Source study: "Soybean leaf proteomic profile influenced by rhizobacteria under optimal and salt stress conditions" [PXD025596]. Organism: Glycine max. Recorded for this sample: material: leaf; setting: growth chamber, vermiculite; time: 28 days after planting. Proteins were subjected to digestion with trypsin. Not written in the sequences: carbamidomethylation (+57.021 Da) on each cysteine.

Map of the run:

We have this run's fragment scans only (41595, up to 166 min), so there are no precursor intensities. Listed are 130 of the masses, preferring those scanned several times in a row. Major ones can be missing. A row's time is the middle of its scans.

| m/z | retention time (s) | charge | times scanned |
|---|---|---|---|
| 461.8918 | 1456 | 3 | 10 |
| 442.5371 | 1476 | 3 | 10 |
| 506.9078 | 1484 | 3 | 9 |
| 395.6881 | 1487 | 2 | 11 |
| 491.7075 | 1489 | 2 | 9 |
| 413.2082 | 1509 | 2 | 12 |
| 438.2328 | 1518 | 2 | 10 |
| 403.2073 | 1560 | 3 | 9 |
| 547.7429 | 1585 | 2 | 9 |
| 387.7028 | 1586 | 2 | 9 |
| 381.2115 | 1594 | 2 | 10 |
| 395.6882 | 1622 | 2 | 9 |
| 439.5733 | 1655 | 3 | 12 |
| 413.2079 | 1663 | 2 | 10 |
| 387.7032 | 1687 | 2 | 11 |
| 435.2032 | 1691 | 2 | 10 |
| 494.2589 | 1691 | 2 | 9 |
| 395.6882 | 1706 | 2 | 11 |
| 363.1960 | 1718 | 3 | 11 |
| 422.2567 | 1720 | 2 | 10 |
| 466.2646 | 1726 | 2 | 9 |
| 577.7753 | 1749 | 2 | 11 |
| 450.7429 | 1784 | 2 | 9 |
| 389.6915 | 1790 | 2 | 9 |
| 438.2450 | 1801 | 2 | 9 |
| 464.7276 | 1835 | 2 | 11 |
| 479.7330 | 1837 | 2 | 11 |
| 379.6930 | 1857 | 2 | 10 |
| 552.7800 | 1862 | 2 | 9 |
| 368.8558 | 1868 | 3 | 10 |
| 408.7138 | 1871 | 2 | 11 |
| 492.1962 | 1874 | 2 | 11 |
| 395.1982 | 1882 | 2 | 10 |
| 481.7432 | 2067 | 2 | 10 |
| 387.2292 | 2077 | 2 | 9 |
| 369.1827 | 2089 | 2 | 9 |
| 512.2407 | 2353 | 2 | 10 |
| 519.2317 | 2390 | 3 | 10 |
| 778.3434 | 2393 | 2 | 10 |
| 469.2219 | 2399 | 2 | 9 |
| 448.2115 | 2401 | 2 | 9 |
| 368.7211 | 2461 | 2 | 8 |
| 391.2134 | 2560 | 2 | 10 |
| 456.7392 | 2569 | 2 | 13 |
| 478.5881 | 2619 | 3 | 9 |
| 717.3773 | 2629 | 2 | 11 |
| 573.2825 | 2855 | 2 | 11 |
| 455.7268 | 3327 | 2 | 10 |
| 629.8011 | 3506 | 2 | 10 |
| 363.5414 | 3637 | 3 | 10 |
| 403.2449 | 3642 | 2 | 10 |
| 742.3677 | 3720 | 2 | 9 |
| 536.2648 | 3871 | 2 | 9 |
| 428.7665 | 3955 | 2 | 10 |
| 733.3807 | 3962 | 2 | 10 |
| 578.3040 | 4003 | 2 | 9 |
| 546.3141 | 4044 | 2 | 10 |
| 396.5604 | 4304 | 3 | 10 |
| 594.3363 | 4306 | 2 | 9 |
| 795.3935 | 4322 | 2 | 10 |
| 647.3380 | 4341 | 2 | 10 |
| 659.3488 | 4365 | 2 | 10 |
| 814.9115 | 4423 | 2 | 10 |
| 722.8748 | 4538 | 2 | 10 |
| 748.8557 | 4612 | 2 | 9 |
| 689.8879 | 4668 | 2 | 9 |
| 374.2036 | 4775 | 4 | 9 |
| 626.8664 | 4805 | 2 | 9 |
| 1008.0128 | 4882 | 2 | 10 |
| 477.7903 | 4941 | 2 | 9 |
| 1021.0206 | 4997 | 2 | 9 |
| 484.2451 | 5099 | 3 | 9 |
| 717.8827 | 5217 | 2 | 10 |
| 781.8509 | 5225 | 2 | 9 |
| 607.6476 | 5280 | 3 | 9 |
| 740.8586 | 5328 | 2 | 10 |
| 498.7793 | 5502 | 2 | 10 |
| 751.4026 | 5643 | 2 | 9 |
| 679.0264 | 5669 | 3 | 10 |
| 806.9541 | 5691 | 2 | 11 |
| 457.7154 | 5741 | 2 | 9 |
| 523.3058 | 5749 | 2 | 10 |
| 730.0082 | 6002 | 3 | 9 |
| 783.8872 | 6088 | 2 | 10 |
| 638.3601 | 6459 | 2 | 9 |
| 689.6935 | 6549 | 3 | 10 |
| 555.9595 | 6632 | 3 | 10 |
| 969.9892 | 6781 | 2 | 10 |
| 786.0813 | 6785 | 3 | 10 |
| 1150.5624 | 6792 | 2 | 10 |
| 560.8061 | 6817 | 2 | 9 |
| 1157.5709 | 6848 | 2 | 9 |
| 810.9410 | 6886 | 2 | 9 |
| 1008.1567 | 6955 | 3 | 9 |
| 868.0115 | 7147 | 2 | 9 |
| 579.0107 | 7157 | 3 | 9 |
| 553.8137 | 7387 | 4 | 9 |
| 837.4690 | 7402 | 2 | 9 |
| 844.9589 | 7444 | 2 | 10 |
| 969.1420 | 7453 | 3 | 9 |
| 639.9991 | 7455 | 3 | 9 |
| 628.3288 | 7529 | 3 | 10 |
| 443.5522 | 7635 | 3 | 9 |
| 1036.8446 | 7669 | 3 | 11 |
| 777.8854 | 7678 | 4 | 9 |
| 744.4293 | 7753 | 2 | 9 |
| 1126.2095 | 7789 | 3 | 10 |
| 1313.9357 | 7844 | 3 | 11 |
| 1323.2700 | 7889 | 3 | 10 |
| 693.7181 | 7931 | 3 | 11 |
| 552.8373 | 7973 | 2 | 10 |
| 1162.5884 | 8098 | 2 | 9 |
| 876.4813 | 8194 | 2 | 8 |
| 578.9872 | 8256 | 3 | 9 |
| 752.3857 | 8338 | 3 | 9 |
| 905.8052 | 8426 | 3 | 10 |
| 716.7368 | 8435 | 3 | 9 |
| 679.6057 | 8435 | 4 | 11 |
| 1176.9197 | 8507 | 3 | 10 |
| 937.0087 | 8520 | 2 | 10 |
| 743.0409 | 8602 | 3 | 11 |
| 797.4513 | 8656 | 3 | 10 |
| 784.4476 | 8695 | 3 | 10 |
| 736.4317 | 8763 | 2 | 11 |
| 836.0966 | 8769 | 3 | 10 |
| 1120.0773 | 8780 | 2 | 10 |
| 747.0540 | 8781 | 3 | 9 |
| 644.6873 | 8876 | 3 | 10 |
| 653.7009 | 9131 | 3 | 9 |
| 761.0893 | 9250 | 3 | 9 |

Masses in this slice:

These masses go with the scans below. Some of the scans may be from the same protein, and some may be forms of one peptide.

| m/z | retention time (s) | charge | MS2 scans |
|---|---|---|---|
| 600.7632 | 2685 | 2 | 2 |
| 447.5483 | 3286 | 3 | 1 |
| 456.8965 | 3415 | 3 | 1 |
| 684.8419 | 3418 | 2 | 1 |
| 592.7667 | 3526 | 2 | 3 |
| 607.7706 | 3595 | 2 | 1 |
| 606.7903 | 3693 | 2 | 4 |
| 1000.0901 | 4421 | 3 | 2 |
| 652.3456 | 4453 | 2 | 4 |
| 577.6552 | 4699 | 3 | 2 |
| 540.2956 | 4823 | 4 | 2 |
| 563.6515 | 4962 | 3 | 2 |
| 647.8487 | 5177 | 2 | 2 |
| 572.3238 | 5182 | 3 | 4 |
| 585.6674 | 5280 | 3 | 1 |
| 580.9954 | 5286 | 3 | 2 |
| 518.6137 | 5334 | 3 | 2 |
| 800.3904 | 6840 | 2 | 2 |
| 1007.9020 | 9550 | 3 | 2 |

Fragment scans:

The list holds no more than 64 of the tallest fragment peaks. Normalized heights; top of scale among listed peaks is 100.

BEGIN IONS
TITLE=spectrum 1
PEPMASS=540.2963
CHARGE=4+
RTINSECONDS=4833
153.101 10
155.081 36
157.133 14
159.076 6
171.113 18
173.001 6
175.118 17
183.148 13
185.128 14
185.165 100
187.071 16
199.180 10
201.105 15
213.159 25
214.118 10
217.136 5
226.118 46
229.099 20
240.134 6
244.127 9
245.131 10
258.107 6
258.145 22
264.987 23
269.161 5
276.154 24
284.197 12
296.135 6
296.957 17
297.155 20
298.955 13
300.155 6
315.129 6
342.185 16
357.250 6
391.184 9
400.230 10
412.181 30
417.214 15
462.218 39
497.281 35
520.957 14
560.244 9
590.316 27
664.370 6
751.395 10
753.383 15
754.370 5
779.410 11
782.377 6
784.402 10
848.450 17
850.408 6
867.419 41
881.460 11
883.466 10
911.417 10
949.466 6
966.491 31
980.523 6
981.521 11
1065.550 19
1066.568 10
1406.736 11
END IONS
Putative peptide: VIPGAADKPMIVVNYKGEEK, probability 99%
Protein: a variant or close relative of Uncharacterized protein (LOC100777767, A0A0R4J626)
Fragment assignments:
a2+ 185.165
b2+ 213.159
int PGA 226.118
int AAD 258.107
y2-H2O+ 258.145
y2+ 276.154
int PGAA 297.155
int GAAD 315.129
int PMI 342.185
int PGAAD 412.181
y4+ 462.218
y5+ 590.316
y6+ 753.383
y7+ 867.419
y8-NH3+ 949.466
y8+ 966.491
b10+ 980.523
y9+ 1065.550
y12+ 1406.736

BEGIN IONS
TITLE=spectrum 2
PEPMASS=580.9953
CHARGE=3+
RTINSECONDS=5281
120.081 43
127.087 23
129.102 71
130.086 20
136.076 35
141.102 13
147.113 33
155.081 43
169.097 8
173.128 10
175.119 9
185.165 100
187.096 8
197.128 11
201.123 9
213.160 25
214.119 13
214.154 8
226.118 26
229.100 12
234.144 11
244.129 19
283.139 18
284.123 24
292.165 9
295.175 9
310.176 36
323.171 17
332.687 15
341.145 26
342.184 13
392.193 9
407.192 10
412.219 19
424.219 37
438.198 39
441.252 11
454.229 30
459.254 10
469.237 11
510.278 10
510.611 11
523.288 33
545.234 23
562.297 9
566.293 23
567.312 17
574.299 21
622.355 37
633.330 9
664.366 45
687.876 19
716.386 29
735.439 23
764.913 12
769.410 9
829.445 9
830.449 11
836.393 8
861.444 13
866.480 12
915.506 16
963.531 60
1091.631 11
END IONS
Putative peptide: VIPGPADKPMIVVNYK, probability 99%
Protein: a variant or close relative of Uncharacterized protein (LOC100777767, A0A0R4J626)
Fragment assignments:
y1-H2O+ 129.102
y1-NH3+ 130.086
immonium Y 136.076
y1+ 147.113
a2+ 185.165
b2+ 213.160
int GPA 226.118
int PAD 284.123
y2-H2O+ 292.165
y2+ 310.176
int PGPA 323.171
int GPAD 341.145
int PMI 342.184
y3-NH3+ 407.192
int PADK 412.219
y3+ 424.219
int PGPAD 438.198
int PMIV 441.252
y14+++ 510.278
y14+++ isotope 510.611
y4+ 523.288
int PGPADK 566.293
y5+ 622.355
y12++ 687.876
y13++ 716.386
y6+ 735.439
y14++ 764.913
y7+ 866.480
y8+ 963.531
y9+ 1091.631

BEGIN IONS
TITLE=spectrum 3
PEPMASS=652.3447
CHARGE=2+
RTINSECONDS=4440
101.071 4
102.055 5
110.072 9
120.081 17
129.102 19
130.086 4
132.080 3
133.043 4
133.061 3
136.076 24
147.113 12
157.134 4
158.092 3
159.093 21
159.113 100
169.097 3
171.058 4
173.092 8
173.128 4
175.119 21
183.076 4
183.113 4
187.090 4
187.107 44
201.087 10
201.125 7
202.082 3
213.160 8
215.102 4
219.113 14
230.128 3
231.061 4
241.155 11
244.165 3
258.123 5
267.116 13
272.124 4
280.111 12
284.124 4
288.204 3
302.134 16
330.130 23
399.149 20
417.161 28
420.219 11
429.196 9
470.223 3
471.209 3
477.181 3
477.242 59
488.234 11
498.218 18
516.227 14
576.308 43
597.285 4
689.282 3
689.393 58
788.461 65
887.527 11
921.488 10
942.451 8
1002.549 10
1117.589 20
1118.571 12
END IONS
Putative peptide: SVDDVVLVGGSTR, probability 99%
Protein: Uncharacterized protein (LOC100777767, A0A0R4J626)
Fragment assignments:
y1-NH3+ 158.092
a2+ 159.113
b2-H2O+ 169.097
y1+ 175.119
b2+ 187.107
int GGS 202.082
int VL 213.160
int VD 215.102
int DD 231.061
b3-H2O+ 284.124
b3+ 302.134
int VDD 330.130
b4-H2O+ 399.149
b4+ 417.161
y4+ 420.219
int VDDV 429.196
y5+ 477.242
a5+ 488.234
b5-H2O+ 498.218
b5+ 516.227
y6+ 576.308
b6-H2O+ 597.285
y7+ 689.393
y8+ 788.461
y9+ 887.527
y10+ 1002.549
y11+ 1117.589

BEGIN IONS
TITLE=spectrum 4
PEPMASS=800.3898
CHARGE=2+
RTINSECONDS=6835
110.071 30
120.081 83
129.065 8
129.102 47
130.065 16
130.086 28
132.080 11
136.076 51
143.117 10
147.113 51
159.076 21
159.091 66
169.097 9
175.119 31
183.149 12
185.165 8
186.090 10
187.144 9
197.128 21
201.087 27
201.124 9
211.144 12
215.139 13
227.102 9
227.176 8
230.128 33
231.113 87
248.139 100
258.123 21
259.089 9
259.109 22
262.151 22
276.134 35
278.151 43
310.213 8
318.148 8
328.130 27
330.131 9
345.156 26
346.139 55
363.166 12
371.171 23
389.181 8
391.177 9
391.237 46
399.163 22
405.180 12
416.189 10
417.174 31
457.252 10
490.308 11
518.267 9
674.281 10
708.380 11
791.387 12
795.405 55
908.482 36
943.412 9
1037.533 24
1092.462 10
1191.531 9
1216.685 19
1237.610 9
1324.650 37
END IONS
Putative peptide: QFSAEEISSMVLMK, probability 99%
Protein: a variant or close relative of Uncharacterized protein (LOC100777767, A0A0R4J626)
Fragment assignments:
immonium F 120.081
y1-H2O+ 129.102
y1-NH3+ 130.086
y1+ 147.113
int SA 159.076
int AE 201.087
int IS 201.124
a2+ 248.139
b2-H2O+ 258.123
b2-NH3+ 259.109
b2+ 276.134
y2+ 278.151
int SMV 318.148
int AEE 330.131
b3-H2O+ 345.156
b3-NH3+ 346.139
b3+ 363.166
y3+ 391.237
int SSMV 405.180
b4-H2O+ 416.189
b4-NH3+ 417.174
y4+ 490.308
b6-H2O+ 674.281
y6+ 708.380
p-H2O++ 791.387
y7+ 795.405
y8+ 908.482
y9+ 1037.533
b10-H2O+ 1092.462
b11-H2O+ 1191.531
y11+ 1237.610
y12+ 1324.650

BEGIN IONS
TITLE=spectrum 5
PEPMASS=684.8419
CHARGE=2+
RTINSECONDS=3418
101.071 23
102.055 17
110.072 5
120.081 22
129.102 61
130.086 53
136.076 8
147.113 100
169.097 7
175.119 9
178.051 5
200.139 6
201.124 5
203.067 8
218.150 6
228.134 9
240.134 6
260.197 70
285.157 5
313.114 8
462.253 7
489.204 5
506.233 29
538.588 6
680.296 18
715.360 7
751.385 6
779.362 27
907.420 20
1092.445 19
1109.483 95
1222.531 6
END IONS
Putative peptide: RFSDSSVQSDIK, probability 99%
Protein: Uncharacterized protein (LOC100777767, A0A0R4J626)
Fragment assignments:
immonium Q 101.071
immonium F 120.081
y1-H2O+ 129.102
y1-NH3+ 130.086
y1+ 147.113
int VQ-CO 200.139
int SD 203.067
int VQ 228.134
y2+ 260.197
y4+ 462.253
b4-NH3+ 489.204
b4+ 506.233
b6+ 680.296
b7+ 779.362
b8+ 907.420
b10-NH3+ 1092.445
b10+ 1109.483

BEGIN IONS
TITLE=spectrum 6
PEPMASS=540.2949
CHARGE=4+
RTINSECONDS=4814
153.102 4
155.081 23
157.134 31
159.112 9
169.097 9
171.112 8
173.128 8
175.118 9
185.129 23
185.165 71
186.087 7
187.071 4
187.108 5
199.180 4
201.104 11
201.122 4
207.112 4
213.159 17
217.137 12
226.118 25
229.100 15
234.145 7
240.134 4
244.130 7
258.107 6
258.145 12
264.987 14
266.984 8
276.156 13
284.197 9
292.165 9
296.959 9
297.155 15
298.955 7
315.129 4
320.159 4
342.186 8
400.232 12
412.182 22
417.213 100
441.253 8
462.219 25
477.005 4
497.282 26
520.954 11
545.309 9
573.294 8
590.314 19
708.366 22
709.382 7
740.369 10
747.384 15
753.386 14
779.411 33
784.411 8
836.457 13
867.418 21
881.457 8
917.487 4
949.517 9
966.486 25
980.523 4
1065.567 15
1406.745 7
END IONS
Same precursor as scan 1 and at about the same time. The peaks in common include that scan's y2+, y4+, y5+, y6+, y7+, y8+, y9+ and y12+.
Putative peptide: VIPGAADKPMIVVNYKGEEK, probability 99%
Protein: a variant or close relative of Uncharacterized protein (LOC100777767, A0A0R4J626)
Fragment assignments:
a2+ 185.165
b2+ 213.159
int PGA 226.118
int AAD 258.107
y2-H2O+ 258.145
y2+ 276.156
int PGAA 297.155
int GAAD 315.129
int PMI 342.186
int PGAAD 412.182
int PMIV 441.253
y4+ 462.219
y5-NH3+ 573.294
y5+ 590.314
y6+ 753.386
y7+ 867.418
y8+ 966.486
b10+ 980.523
y9+ 1065.567
y12+ 1406.745

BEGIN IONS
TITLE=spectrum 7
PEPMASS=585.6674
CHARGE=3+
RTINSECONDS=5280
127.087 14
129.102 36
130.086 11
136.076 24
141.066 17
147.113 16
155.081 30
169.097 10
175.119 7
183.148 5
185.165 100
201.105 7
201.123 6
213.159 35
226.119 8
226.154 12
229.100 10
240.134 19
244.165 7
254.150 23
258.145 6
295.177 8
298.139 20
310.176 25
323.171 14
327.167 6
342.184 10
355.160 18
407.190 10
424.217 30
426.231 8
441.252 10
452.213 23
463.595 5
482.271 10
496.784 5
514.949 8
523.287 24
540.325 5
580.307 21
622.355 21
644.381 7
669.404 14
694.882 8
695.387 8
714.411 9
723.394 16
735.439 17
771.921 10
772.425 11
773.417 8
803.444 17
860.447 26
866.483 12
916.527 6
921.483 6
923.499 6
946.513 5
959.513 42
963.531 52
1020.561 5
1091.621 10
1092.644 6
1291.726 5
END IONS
Putative peptide: VIPGPAEKPMIVVNYK, probability 99%
Protein: a variant or close relative of Uncharacterized protein (LOC100777767, A0A0R4J626)
Fragment assignments:
int PG-CO 127.087
y1-H2O+ 129.102
y1-NH3+ 130.086
immonium Y 136.076
y1+ 147.113
int PG 155.081
int PA 169.097
a2+ 185.165
int PM-CO 201.105
b2+ 213.159
int GPA 226.119
int KP 226.154
int PM 229.100
int EK-H2O 240.134
int EK 258.145
int PAE 298.139
y2+ 310.176
int PGPA 323.171
int PMI 342.184
int GPAE 355.160
y3-NH3+ 407.190
y3+ 424.217
int PAEK 426.231
int PMIV 441.252
int PGPAE 452.213
y8++ 482.271
y14+++ 514.949
y4+ 523.287
int PMIVV 540.325
int PGPAEK 580.307
y5+ 622.355
y12++ 694.882
y12++ isotope 695.387
b14-H2O++ 714.411
y13++ 723.394
y6+ 735.439
y14++ 771.921
y14++ isotope 772.425
y7+ 866.483
y8-NH3+ 946.513
y8+ 963.531
b10+ 1020.561
y9+ 1091.621

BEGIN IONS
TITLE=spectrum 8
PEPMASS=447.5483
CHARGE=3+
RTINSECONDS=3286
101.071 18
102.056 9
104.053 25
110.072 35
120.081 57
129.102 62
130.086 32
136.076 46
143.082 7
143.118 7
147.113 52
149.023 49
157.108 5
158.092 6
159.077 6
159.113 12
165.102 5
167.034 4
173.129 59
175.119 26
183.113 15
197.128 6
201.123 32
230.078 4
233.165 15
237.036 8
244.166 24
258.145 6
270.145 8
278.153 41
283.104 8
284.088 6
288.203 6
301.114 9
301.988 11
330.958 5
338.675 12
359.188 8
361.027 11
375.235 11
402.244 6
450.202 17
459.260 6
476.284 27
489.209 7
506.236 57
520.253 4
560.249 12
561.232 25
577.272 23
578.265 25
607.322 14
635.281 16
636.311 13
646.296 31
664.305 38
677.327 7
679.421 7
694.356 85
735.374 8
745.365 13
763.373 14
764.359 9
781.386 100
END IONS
Putative peptide: RFSDASVQGDMK, probability 99%
Protein: a variant or close relative of Uncharacterized protein (LOC100777767, A0A0R4J626)
Fragment assignments:
immonium Q 101.071
immonium M 104.053
immonium F 120.081
y1-H2O+ 129.102
y1-NH3+ 130.086
y1+ 147.113
int ASV 258.145
y2+ 278.153
int QGD 301.114
y4+ 450.202
b4-NH3+ 489.209
b4+ 506.236
b5-NH3+ 560.249
y5-NH3+ 561.232
b5+ 577.272
y5+ 578.265
a6+ 636.311
b6-H2O+ 646.296
b6+ 664.305
y6+ 677.327
a7+ 735.374
b7-H2O+ 745.365
b7+ 763.373
y7+ 764.359
Apparently also in the isolation window: ISSMTSIR (2+, m/z 447.74): y1+ 175.119, b2+ 201.123, y2+ 288.203, y3+ 375.235, y4+ 476.284, y5+ 607.322, y6+ 694.356, y7+ 781.386

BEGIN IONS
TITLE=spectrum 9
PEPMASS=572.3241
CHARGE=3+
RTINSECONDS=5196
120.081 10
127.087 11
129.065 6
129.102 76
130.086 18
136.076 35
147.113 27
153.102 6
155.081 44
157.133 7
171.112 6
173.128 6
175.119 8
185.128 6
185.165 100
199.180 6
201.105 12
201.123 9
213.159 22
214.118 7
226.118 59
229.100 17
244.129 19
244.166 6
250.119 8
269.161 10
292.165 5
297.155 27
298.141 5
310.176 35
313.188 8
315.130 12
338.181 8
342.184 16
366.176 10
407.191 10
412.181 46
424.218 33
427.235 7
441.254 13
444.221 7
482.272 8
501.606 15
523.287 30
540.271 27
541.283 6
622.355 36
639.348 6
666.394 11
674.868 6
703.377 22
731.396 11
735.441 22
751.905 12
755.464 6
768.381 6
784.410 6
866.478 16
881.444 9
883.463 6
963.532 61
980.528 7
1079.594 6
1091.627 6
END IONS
Against scan 6, this peptide measures about 443.20 Da lighter. Shared peaks include scan 6's b2+ and b10+. Moved by the same mass: that scan's y5+ to 147.113 (y1+ here), y7+ to 424.218 (y3+ here), y8+ to 523.287 (y4+ here), y9+ to 622.355 (y5+ here), y12+ to 963.532 (y8+ here).
Putative peptide: VIPGAADKPMIVVNYK, probability 99%
Protein: a variant or close relative of Uncharacterized protein (LOC100777767, A0A0R4J626)
Fragment assignments:
int PG-CO 127.087
int GA 129.065
y1-H2O+ 129.102
y1-NH3+ 130.086
immonium Y 136.076
y1+ 147.113
int PG 155.081
a2+ 185.165
int PM-CO 201.105
b2+ 213.159
int VN 214.118
int PGA 226.118
int PM 229.100
int DK 244.129
y2-H2O+ 292.165
int PGAA 297.155
y2+ 310.176
int VVN 313.188
int GAAD 315.130
int PMI 342.184
y3-NH3+ 407.191
int PGAAD 412.181
y3+ 424.218
int PMIV 441.254
y8++ 482.272
y14+++ 501.606
y4+ 523.287
y5+ 622.355
y11++ 639.348
y12++ 674.868
y13++ 703.377
y6+ 735.441
y14++ 751.905
y7+ 866.478
y8+ 963.532
b10+ 980.528
y9+ 1091.627

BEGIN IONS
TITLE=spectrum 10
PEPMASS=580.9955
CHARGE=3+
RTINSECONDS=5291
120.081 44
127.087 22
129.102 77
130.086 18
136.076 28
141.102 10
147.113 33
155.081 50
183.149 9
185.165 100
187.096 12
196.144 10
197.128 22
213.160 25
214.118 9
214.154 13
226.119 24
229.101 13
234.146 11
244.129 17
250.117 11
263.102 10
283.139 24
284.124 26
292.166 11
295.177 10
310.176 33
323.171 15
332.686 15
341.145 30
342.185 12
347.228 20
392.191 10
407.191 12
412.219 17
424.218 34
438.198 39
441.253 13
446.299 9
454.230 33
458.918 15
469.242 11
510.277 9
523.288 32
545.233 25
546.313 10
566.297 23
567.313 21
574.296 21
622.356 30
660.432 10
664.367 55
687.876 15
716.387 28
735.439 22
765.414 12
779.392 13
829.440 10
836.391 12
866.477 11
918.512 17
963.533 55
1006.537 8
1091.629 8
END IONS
Same precursor as scan 2 and at about the same time. The peaks in common include scan 2's y5+, y6+, y7+, y8+, y9+, y12++, y13++ and y14+++.
Putative peptide: VIPGPADKPMIVVNYK, probability 99%
Protein: a variant or close relative of Uncharacterized protein (LOC100777767, A0A0R4J626)
Fragment assignments:
y1-H2O+ 129.102
y1-NH3+ 130.086
immonium Y 136.076
y1+ 147.113
a2+ 185.165
b2+ 213.160
int GPA 226.119
int PAD 284.124
y2-H2O+ 292.166
y2+ 310.176
int PGPA 323.171
int GPAD 341.145
int PMI 342.185
y3-NH3+ 407.191
int PADK 412.219
y3+ 424.218
int PGPAD 438.198
int PMIV 441.253
y14+++ 510.277
y4+ 523.288
y9++ 546.313
int PGPADK 566.297
y5+ 622.356
y12++ 687.876
y13++ 716.387
y6+ 735.439
y7+ 866.477
y8+ 963.533
b10+ 1006.537
y9+ 1091.629

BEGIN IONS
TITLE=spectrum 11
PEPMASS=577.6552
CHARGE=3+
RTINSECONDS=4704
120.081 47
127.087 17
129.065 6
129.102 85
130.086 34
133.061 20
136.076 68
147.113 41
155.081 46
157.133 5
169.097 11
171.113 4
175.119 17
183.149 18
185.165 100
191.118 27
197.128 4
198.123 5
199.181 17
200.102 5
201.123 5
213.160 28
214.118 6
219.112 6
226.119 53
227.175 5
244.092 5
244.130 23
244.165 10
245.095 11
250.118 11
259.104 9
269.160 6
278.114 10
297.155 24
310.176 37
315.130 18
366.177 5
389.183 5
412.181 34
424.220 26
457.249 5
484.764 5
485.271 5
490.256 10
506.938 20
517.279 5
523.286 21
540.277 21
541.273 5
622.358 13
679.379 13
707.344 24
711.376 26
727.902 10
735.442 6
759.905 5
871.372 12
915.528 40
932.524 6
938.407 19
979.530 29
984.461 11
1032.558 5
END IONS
Against scan 9, the neutral mass is about 15.99 Da heavier. Recurring here: that scan's b2+, y1+, y2+, y3+, y4+, y5+ and y6+. Moved by the same mass, divided by the ion's charge: that scan's y8+ to 979.530, y13++ to 711.376, y14++ to 759.905, y14+++ to 506.938.
Putative peptide: VIPGAADKPM[Oxidation]IVVNYK, probability 99%
Protein: a variant or close relative of Uncharacterized protein (LOC100777767, A0A0R4J626)
Fragment assignments:
y1-H2O+ 129.102
y1-NH3+ 130.086
immonium Y 136.076
y1+ 147.113
a2+ 185.165
int GAA 200.102
b2+ 213.160
int PGA 226.119
int PGAA 297.155
y2+ 310.176
int GAAD 315.130
int PGAAD 412.181
y3+ 424.220
int PM[Oxidation]IV 457.249
y14+++ 506.938
y4+ 523.286
int PGAADK 540.277
y5+ 622.358
y13-CH4SO++ 679.379
y13++ 711.376
y14-CH4SO++ 727.902
y6+ 735.442
y14++ 759.905
y8-CH4SO+ 915.528
b10-CH4SO+ 932.524
y8+ 979.530

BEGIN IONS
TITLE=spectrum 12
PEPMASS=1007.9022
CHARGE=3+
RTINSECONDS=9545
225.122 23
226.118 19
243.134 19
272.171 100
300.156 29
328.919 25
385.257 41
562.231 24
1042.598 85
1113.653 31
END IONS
Putative peptide: VQDLLLLDVTPLSTGLETAGGVMTVLIPR, probability 60%; else another sequence or form, probability 40%
Protein: a variant or close relative of Uncharacterized protein (LOC100777767, A0A0R4J626), if the peptide is right
Fragment assignments:
int LE-H2O 225.122
int LE 243.134
y2+ 272.171
int GLE 300.156
y3+ 385.257
y10+ 1042.598
y11+ 1113.653

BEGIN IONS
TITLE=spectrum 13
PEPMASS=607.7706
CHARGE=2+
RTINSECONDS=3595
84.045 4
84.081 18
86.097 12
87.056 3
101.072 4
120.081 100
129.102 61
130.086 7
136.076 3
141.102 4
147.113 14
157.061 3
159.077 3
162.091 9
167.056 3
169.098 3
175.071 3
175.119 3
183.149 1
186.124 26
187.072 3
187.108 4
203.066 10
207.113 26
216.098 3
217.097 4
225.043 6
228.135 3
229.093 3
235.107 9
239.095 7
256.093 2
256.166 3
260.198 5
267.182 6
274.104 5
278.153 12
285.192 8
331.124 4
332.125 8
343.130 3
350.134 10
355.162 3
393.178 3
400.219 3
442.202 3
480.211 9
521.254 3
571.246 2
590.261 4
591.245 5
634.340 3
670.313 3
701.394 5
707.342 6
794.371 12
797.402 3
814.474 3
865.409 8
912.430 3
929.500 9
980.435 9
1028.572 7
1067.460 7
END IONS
Putative peptide: FSDASVQSDMK, probability 99%
Protein: a variant or close relative of Uncharacterized protein (LOC100777767, A0A0R4J626)
Fragment assignments:
immonium Q-NH3 84.045
immonium K-NH3 84.081
immonium Q 101.072
immonium F 120.081
y1-H2O+ 129.102
y1-NH3+ 130.086
y1+ 147.113
int AS 159.077
int SV-H2O 169.098
int SD-CO 175.071
int DA 187.072
int SV 187.108
int SD 203.066
a2+ 207.113
int QS 216.098
b2-H2O+ 217.097
int VQ 228.135
b2+ 235.107
int SDA-H2O 256.093
int SDA 274.104
y2+ 278.153
int QSD 331.124
b3-H2O+ 332.125
b3+ 350.134
y3+ 393.178
y4+ 480.211
y5-H2O+ 590.261
y5-NH3+ 591.245
y6+ 707.342
y7+ 794.371
y8+ 865.409
y9+ 980.435
y10+ 1067.460
Apparently also in the isolation window: GKVDINNNVLK (2+, m/z 607.35): b2+ 186.124, y2+ 260.198, b3+ 285.192, b4+ 400.219, y6+ 701.394, y7+ 814.474, y8+ 929.500, y9+ 1028.572

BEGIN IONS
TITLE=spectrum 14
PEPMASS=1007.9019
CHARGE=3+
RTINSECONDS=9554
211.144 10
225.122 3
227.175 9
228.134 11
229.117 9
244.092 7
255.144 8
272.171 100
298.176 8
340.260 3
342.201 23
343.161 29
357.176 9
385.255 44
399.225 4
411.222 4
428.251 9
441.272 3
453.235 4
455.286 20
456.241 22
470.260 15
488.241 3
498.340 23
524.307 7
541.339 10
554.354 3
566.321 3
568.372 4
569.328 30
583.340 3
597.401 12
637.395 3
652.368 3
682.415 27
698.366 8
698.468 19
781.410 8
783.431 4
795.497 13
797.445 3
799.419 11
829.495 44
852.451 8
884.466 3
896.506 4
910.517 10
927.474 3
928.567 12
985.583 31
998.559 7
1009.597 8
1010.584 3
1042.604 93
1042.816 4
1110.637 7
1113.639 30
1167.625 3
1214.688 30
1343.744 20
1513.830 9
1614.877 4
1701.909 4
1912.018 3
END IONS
Putative peptide: VQDLLLLDVTPLSTGLETAGGVMTVLIPR, probability 99%
Protein: a variant or close relative of Uncharacterized protein (LOC100777767, A0A0R4J626)
Fragment assignments:
int PL 211.144
int LL 227.175
b2+ 228.134
int DL 229.117
int QD 244.092
y2-NH3+ 255.144
y2+ 272.171
int VTP 298.176
int LLL 340.260
int DLL 342.201
b3+ 343.161
int QDL 357.176
y3+ 385.255
int TPLS 399.225
a4+ 428.251
int LLDV 441.272
int DLLL 455.286
b4+ 456.241
int QDLL 470.260
y4+ 498.340
b5+ 569.328
y5+ 597.401
b6+ 682.415
y6+ 698.468
b7+ 795.497
y16-NH3++ 799.419
y7+ 829.495
b8+ 910.517
y8+ 928.567
y9+ 985.583
y20-NH3++ 998.559
b9+ 1009.597
y10+ 1042.604
b10+ 1110.637
y11+ 1113.639
y12+ 1214.688
y13+ 1343.744
y15+ 1513.830
y16+ 1614.877
y17+ 1701.909

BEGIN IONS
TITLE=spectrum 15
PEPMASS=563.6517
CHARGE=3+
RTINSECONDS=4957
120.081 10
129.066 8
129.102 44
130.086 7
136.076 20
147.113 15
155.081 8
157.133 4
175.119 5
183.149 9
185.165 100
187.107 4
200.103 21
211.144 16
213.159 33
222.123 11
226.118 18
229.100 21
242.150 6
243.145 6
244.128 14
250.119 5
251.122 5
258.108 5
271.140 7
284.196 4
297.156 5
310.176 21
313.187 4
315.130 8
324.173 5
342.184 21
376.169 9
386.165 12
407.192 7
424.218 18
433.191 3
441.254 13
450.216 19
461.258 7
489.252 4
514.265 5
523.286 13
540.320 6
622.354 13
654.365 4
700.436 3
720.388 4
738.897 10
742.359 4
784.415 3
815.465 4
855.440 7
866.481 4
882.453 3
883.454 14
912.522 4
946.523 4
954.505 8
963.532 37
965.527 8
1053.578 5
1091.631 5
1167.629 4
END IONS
Putative peptide: VIAGAADKPMIVVNYK, probability 99%
Protein: Uncharacterized protein (LOC100777767, A0A0R4J626)
Fragment assignments:
int AG 129.066
y1-H2O+ 129.102
y1-NH3+ 130.086
immonium Y 136.076
y1+ 147.113
a2+ 185.165
int AGA 200.103
b2+ 213.159
int PM 229.100
int IAG 242.150
int DK 244.128
int AAD 258.108
int AGAA 271.140
b3+ 284.196
y2+ 310.176
int VVN 313.187
int GAAD 315.130
int PMI 342.184
y3-NH3+ 407.192
y3+ 424.218
int PMIV 441.254
y4+ 523.286
int PMIVV 540.320
y5+ 622.354
int PMIVVN 654.365
y14++ 738.897
y7+ 866.481
b10+ 954.505
y8+ 963.532
y9+ 1091.631

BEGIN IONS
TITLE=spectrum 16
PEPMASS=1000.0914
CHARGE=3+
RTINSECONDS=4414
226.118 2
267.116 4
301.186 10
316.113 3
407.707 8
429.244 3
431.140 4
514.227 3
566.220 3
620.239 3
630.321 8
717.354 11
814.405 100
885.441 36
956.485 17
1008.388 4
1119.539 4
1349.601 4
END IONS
Putative peptide: MYQGGAGPDMGGAGAGAAEDDYAAPSGGSGAGPK, probability 90%
Protein: Uncharacterized protein (LOC100777767, A0A0R4J626)
Fragment assignments:
int AGP 226.118
a2+ 267.116
y3+ 301.186
int AED 316.113
y10++ 407.707
y5+ 429.244
int AEDD 431.140
y8+ 630.321
y9+ 717.354
y10+ 814.405
y11+ 885.441
y12+ 956.485
b10+ 1008.388
y13+ 1119.539
y15+ 1349.601

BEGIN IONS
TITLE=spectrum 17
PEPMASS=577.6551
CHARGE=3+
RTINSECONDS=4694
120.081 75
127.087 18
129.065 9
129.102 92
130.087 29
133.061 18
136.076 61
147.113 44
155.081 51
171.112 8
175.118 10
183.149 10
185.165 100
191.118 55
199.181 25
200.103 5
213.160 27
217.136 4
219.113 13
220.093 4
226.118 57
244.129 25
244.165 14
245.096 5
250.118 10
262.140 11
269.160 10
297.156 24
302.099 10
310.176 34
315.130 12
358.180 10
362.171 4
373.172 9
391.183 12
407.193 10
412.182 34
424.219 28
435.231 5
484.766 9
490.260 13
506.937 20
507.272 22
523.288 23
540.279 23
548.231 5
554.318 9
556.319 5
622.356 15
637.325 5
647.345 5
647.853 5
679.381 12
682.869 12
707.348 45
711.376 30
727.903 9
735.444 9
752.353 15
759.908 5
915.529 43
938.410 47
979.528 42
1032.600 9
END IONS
Same precursor as scan 11 and at about the same time. Recurring here: scan 11's y3+, y4+, y5+, y6+, y8+, y13++, y14++ and y14+++.
Putative peptide: VIPGAADKPM[Oxidation]IVVNYK, probability 99%
Protein: a variant or close relative of Uncharacterized protein (LOC100777767, A0A0R4J626)
Fragment assignments:
y1-H2O+ 129.102
y1-NH3+ 130.087
immonium Y 136.076
y1+ 147.113
a2+ 185.165
int GAA 200.103
b2+ 213.160
int PGA 226.118
int PGAA 297.156
y2+ 310.176
int GAAD 315.130
int PM[Oxidation]I 358.180
y3-NH3+ 407.193
int PGAAD 412.182
y3+ 424.219
y14+++ 506.937
y14+++ isotope 507.272
y4+ 523.288
int PGAADK 540.279
y9++ 554.318
p-CH4SO+++ 556.319
y5+ 622.356
y11++ 647.345
y13-CH4SO++ 679.381
y12++ 682.869
y13++ 711.376
y14-CH4SO++ 727.903
y6+ 735.444
y14++ 759.908
y8-CH4SO+ 915.529
y8+ 979.528

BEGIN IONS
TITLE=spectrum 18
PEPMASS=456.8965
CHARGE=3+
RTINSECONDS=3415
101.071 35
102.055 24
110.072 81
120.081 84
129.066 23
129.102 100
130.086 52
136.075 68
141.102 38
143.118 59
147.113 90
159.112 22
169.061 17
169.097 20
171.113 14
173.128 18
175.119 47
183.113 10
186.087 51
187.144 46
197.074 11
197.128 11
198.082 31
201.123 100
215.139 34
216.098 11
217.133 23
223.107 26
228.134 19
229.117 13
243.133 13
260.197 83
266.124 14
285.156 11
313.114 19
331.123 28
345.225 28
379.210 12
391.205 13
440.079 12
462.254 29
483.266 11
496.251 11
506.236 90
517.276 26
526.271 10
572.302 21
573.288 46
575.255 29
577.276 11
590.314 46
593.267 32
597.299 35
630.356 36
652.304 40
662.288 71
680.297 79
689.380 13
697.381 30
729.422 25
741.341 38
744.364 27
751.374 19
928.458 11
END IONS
The same neutral mass as scan 5, at another charge and at about the same time. Shared peaks include scan 5's b4+, b6+, y1+, y2+ and y4+.
Putative peptide: RFSDSSVQSDIK, probability 99%
Protein: Uncharacterized protein (LOC100777767, A0A0R4J626)
Fragment assignments:
immonium Q 101.071
immonium F 120.081
y1-H2O+ 129.102
y1-NH3+ 130.086
y1+ 147.113
y2+ 260.197
int QSD-H2O 313.114
int QSD 331.123
b3+ 391.205
y4+ 462.254
b4+ 506.236
y5-H2O+ 572.302
y5-NH3+ 573.288
b5-H2O+ 575.255
y5+ 590.314
b5+ 593.267
a6+ 652.304
b6-H2O+ 662.288
b6+ 680.297
y6+ 689.380

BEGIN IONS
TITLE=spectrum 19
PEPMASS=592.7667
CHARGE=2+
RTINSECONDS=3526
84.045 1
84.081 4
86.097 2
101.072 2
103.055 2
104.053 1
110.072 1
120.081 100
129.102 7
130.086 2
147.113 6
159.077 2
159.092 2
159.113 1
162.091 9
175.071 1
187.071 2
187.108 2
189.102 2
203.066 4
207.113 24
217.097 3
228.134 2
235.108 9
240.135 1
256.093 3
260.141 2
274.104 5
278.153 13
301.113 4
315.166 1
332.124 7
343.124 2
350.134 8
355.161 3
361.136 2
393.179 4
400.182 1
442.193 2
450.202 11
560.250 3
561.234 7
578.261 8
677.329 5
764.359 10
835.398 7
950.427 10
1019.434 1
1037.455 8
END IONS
Against scan 8, the neutral mass is about 156.10 Da lighter. Recurring here: scan 8's y1+, y2+, y4+, y5+, y6+ and y7+. Moved by the same mass: that scan's b4+ to 350.134 (b3+ here).
Putative peptide: FSDASVQGDMK, probability 99%
Protein: a variant or close relative of Uncharacterized protein (LOC100777767, A0A0R4J626)
Fragment assignments:
immonium Q-NH3 84.045
immonium K-NH3 84.081
immonium Q 101.072
immonium M 104.053
immonium F 120.081
y1-H2O+ 129.102
y1-NH3+ 130.086
y1+ 147.113
int AS 159.077
int SV-CO 159.113
int SD-CO 175.071
int DA 187.071
int SV 187.108
int SD 203.066
a2+ 207.113
b2-H2O+ 217.097
int VQ 228.134
b2+ 235.108
int SDA-H2O 256.093
y2-H2O+ 260.141
int SDA 274.104
y2+ 278.153
int QGD 301.113
int SVQ 315.166
b3-H2O+ 332.124
b3+ 350.134
int SDAS 361.136
y3+ 393.179
int VQGD 400.182
y4+ 450.202
y5-H2O+ 560.250
y5-NH3+ 561.234
y5+ 578.261
y6+ 677.329
y7+ 764.359
y8+ 835.398
y9+ 950.427
y10+ 1037.455

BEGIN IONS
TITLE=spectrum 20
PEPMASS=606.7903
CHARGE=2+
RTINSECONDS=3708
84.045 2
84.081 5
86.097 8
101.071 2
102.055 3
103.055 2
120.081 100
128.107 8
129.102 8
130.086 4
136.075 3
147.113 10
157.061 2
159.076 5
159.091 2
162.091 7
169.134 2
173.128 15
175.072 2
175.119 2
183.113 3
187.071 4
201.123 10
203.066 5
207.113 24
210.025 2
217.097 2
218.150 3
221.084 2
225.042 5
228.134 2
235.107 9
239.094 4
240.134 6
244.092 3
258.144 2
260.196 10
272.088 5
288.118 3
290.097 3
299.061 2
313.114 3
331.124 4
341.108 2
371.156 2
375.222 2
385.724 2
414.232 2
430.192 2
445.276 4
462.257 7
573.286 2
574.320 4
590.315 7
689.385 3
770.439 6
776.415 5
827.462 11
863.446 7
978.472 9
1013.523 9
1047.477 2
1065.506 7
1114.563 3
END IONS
Compared with scan 18, this peptide measures about 156.10 Da lighter. Shared peaks include that scan's y1+, y2+, y4+, y5+ and y6+. Moved by the same mass: that scan's b3+ to 235.107 (b2+ here).
Putative peptide: FSDSSVQSDIK, probability 99%
Protein: Uncharacterized protein (LOC100777767, A0A0R4J626)
Fragment assignments:
immonium Q-NH3 84.045
immonium K-NH3 84.081
immonium L/I 86.097
immonium Q 101.071
immonium F 120.081
y1-H2O+ 129.102
y1-NH3+ 130.086
y1+ 147.113
int SS-H2O 157.061
int SS 175.072
int SD 203.066
a2+ 207.113
b2-H2O+ 217.097
int VQ 228.134
b2+ 235.107
y2+ 260.196
int SDS-H2O 272.088
int SDS 290.097
int QSD-H2O 313.114
int QSD 331.124
y3+ 375.222
int VQSD 430.192
y4+ 462.257
y5-NH3+ 573.286
y5+ 590.315
y6+ 689.385
y7+ 776.415
y8+ 863.446
y9+ 978.472
y10+ 1065.506

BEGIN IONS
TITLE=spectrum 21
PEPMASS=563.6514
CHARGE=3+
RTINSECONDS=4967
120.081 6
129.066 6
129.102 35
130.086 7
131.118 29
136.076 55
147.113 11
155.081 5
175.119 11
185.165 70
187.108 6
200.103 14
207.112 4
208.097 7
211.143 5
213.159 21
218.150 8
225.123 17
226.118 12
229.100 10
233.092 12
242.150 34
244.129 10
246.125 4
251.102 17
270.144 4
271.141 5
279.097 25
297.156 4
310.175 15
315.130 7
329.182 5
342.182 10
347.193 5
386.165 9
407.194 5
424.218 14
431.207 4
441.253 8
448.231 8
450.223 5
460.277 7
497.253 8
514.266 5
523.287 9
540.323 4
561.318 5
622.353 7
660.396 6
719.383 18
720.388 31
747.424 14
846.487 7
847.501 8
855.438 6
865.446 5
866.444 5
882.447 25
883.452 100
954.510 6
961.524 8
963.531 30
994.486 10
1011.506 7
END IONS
Same precursor as scan 15 and at about the same time. Recurring here: that scan's b2+, b10+, y1+, y2+, y3+, y4+, y5+ and y8+.
Putative peptide: VIAGAADKPMIVVNYK, probability 99%
Protein: Uncharacterized protein (LOC100777767, A0A0R4J626)
Fragment assignments:
y1-H2O+ 129.102
y1-NH3+ 130.086
immonium Y 136.076
y1+ 147.113
a2+ 185.165
int AGA 200.103
b2+ 213.159
int IAG 242.150
int AGAA 271.141
y2+ 310.175
int GAAD 315.130
int PMI 342.182
y3-NH3+ 407.194
y3+ 424.218
int PMIV 441.253
y4+ 523.287
int PMIVV 540.323
y5+ 622.353
b10+ 954.510
y8+ 963.531
Apparently also in the isolation window: YDVSTVLEAK (2+, m/z 562.80): y2+ 218.150, b2+ 279.097, y3+ 347.193, y4+ 460.277, y6+ 660.396, y7+ 747.424, y8+ 846.487, y9+ 961.524

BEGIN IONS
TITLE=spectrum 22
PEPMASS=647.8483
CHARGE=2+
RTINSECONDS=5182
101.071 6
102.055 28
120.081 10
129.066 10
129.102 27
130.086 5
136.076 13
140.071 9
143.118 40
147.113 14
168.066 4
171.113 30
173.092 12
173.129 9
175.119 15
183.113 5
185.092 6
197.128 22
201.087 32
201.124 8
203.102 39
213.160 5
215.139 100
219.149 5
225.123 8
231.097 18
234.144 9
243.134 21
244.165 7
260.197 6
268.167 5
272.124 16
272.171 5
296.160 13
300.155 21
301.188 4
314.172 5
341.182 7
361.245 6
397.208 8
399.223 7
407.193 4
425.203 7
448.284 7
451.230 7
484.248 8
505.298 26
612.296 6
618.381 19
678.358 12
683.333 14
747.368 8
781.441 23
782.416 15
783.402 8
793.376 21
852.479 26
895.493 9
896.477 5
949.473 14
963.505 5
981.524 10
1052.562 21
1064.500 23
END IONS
Putative peptide: EIAEAYLGSTIK, probability 99%
Protein: a variant or close relative of Uncharacterized protein (LOC100777767, A0A0R4J626)
Fragment assignments:
a1+ 102.055
y1-H2O+ 129.102
y1-NH3+ 130.086
immonium Y 136.076
y1+ 147.113
a2+ 215.139
b2-H2O+ 225.123
b2+ 243.134
y2+ 260.197
int AEA 272.124
b3-H2O+ 296.160
b3+ 314.172
y3+ 361.245
b4-H2O+ 425.203
y5+ 505.298
y6+ 618.381
y7+ 781.441
y8+ 852.479
y9-H2O+ 963.505
y9+ 981.524
y10+ 1052.562
Apparently also in the isolation window: TEDGVDNLFER (2+, m/z 647.80): y1+ 175.119, b2+ 231.097, y3+ 451.230, y5+ 678.358, y8+ 949.473, y9+ 1064.500

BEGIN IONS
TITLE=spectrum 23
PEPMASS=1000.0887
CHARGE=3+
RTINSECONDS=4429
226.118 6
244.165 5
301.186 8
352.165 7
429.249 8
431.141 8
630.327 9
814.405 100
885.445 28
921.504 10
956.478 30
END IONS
Same precursor as scan 16 and at about the same time. Shared peaks include scan 16's y3+, y5+, y8+, y10+, y11+ and y12+.
Putative peptide: MYQGGAGPDMGGAGAGAAEDDYAAPSGGSGAGPK, probability 60%; else another sequence or form, probability 40%
Protein: Uncharacterized protein (LOC100777767, A0A0R4J626), if the peptide is right
Fragment assignments:
int AGP 226.118
y2+ 244.165
y3+ 301.186
y5+ 429.249
int AEDD 431.141
y8+ 630.327
y10+ 814.405
y11+ 885.445
y12+ 956.478

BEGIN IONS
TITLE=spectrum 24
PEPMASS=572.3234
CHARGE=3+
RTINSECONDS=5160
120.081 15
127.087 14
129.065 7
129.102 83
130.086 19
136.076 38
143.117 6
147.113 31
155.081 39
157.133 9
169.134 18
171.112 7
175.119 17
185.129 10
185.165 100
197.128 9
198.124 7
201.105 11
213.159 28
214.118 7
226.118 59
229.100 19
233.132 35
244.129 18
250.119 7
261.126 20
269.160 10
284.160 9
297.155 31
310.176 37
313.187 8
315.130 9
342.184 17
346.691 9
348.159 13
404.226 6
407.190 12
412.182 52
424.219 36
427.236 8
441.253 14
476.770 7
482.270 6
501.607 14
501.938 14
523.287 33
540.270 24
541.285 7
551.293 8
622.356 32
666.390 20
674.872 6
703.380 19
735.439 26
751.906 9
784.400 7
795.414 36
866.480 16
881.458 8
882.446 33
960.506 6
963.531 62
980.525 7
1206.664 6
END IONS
The same precursor as scan 9. The peaks in common include scan 9's y6+, y7+, y8+, y8++, y12++, y13++, y14++ and y14+++.
Putative peptide: VIPGAADKPMIVVNYK, probability 99%
Protein: a variant or close relative of Uncharacterized protein (LOC100777767, A0A0R4J626)
Fragment assignments:
int PG-CO 127.087
int GA 129.065
y1-H2O+ 129.102
y1-NH3+ 130.086
immonium Y 136.076
y1+ 147.113
int PG 155.081
a2+ 185.165
int PM-CO 201.105
b2+ 213.159
int VN 214.118
int PGA 226.118
int PM 229.100
int DK 244.129
int PGAA 297.155
y2+ 310.176
int VVN 313.187
int GAAD 315.130
int PMI 342.184
y3-NH3+ 407.190
int PGAAD 412.182
y3+ 424.219
int PMIV 441.253
y8++ 482.270
y14+++ 501.607
y14+++ isotope 501.938
y4+ 523.287
y5+ 622.356
y12++ 674.872
y13++ 703.380
y6+ 735.439
y14++ 751.906
y7+ 866.480
y8+ 963.531
b10+ 980.525
y10+ 1206.664

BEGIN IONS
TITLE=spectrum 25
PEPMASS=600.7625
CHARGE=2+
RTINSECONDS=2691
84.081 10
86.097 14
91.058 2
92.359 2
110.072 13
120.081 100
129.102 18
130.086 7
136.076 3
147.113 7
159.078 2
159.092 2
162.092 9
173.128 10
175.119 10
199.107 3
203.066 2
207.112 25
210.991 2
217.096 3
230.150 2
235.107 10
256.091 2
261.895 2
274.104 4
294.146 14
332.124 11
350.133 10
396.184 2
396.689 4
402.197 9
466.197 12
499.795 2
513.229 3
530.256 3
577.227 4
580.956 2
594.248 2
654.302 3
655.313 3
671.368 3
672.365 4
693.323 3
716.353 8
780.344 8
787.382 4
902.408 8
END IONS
Compared with scan 19, this peptide measures about 15.99 Da heavier. Shared peaks include scan 19's b2+, b3+ and y1+. Shifted by that mass: that scan's y2+ to 294.146, y4+ to 466.197, y5+ to 594.248, y6+ to 693.323, y7+ to 780.344.
Putative peptide: FSDASVQGDM[Oxidation]K, probability 99%
Protein: a variant or close relative of Uncharacterized protein (LOC100777767, A0A0R4J626)
Fragment assignments:
immonium K-NH3 84.081
immonium F 120.081
y1-H2O+ 129.102
y1-NH3+ 130.086
y1+ 147.113
int AS 159.078
int SD 203.066
a2+ 207.112
b2-H2O+ 217.096
y2-CH4SO+ 230.150
b2+ 235.107
int SDA-H2O 256.091
int SDA 274.104
y2+ 294.146
b3-H2O+ 332.124
b3+ 350.133
y4-CH4SO+ 402.197
y4+ 466.197
y5-CH4SO+ 530.256
y5-NH3+ 577.227
y5+ 594.248
y6+ 693.323
y7-CH4SO+ 716.353
y7+ 780.344

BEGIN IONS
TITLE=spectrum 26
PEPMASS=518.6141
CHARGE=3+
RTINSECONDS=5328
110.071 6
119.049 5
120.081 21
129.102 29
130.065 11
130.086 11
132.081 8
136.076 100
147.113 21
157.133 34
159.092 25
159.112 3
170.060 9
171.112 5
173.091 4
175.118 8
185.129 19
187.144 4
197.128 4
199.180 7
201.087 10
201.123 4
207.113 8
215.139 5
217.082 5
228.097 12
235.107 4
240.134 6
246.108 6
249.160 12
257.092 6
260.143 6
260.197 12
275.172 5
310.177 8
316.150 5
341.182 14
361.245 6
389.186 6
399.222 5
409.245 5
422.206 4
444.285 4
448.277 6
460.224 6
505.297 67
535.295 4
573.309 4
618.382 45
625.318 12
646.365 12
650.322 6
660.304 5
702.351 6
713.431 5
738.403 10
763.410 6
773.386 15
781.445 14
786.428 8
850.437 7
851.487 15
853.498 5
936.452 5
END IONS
Compared with scan 22, the neutral mass is about 259.14 Da heavier. Shared peaks include that scan's y1+, y2+, y3+, y5+, y6+ and y7+. Moved by the same mass: scan 22's b3+ to 573.309 (b5+ here).
Putative peptide: MKEIAEAYLGSTIK, probability 99%
Protein: a variant or close relative of Uncharacterized protein (LOC100777767, A0A0R4J626)
Fragment assignments:
y1-H2O+ 129.102
y1-NH3+ 130.086
immonium Y 136.076
y1+ 147.113
int IA-CO 157.133
int LG 171.112
int AE-CO 173.091
int IA 185.129
int TI-CO 187.144
int TI-H2O 197.128
int AE 201.087
int AY-CO 207.113
int TI 215.139
int GST-H2O 228.097
int AY 235.107
int GST 246.108
b2+ 260.143
y2+ 260.197
y3+ 361.245
b3+ 389.186
y4+ 448.277
y5+ 505.297
b5+ 573.309
y6+ 618.382
b6+ 702.351
b7+ 773.386
y7+ 781.445
b8+ 936.452

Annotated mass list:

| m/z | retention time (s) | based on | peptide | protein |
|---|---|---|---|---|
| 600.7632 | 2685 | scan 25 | FSDASVQGDM[Oxidation]K | a variant or close relative of Uncharacterized protein (A0A0R4J626) |
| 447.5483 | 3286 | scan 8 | RFSDASVQGDMK | a variant or close relative of Uncharacterized protein (A0A0R4J626) |
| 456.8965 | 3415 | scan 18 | RFSDSSVQSDIK | Uncharacterized protein (A0A0R4J626) |
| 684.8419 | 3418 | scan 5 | RFSDSSVQSDIK | Uncharacterized protein (A0A0R4J626) |
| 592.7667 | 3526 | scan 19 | FSDASVQGDMK | a variant or close relative of Uncharacterized protein (A0A0R4J626) |
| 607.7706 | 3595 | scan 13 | FSDASVQSDMK | a variant or close relative of Uncharacterized protein (A0A0R4J626) |
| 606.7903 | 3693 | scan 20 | FSDSSVQSDIK | Uncharacterized protein (A0A0R4J626) |
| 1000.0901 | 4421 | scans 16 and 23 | MYQGGAGPDMGGAGAGAAEDDYAAPSGGSGAGPK | Uncharacterized protein (A0A0R4J626) |
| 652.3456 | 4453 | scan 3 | SVDDVVLVGGSTR | Uncharacterized protein (A0A0R4J626) |
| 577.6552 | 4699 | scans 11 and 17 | VIPGAADKPM[Oxidation]IVVNYK | a variant or close relative of Uncharacterized protein (A0A0R4J626) |
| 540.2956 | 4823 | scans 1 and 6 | VIPGAADKPMIVVNYKGEEK | a variant or close relative of Uncharacterized protein (A0A0R4J626) |
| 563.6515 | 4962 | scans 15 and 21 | VIAGAADKPMIVVNYK | Uncharacterized protein (A0A0R4J626) |
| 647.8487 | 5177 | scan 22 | EIAEAYLGSTIK | a variant or close relative of Uncharacterized protein (A0A0R4J626) |
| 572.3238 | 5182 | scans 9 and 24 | VIPGAADKPMIVVNYK | a variant or close relative of Uncharacterized protein (A0A0R4J626) |
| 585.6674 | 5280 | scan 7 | VIPGPAEKPMIVVNYK | a variant or close relative of Uncharacterized protein (A0A0R4J626) |
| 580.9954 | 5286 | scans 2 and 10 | VIPGPADKPMIVVNYK | a variant or close relative of Uncharacterized protein (A0A0R4J626) |
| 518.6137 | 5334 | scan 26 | MKEIAEAYLGSTIK | a variant or close relative of Uncharacterized protein (A0A0R4J626) |
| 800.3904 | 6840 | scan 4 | QFSAEEISSMVLMK | a variant or close relative of Uncharacterized protein (A0A0R4J626) |
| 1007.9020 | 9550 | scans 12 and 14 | VQDLLLLDVTPLSTGLETAGGVMTVLIPR | a variant or close relative of Uncharacterized protein (A0A0R4J626) |

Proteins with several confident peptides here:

- Scans 1, 2, 3, 4, 5, 6, 7, 8, 9, 10, 11, 13, 14, 15, 16, 17, 18, 19, 20, 21, 22, 24, 25 and 26: 16 peptides of Uncharacterized protein (LOC100777767, A0A0R4J626) or of its close relatives. Scans 12 and 23 may belong here too.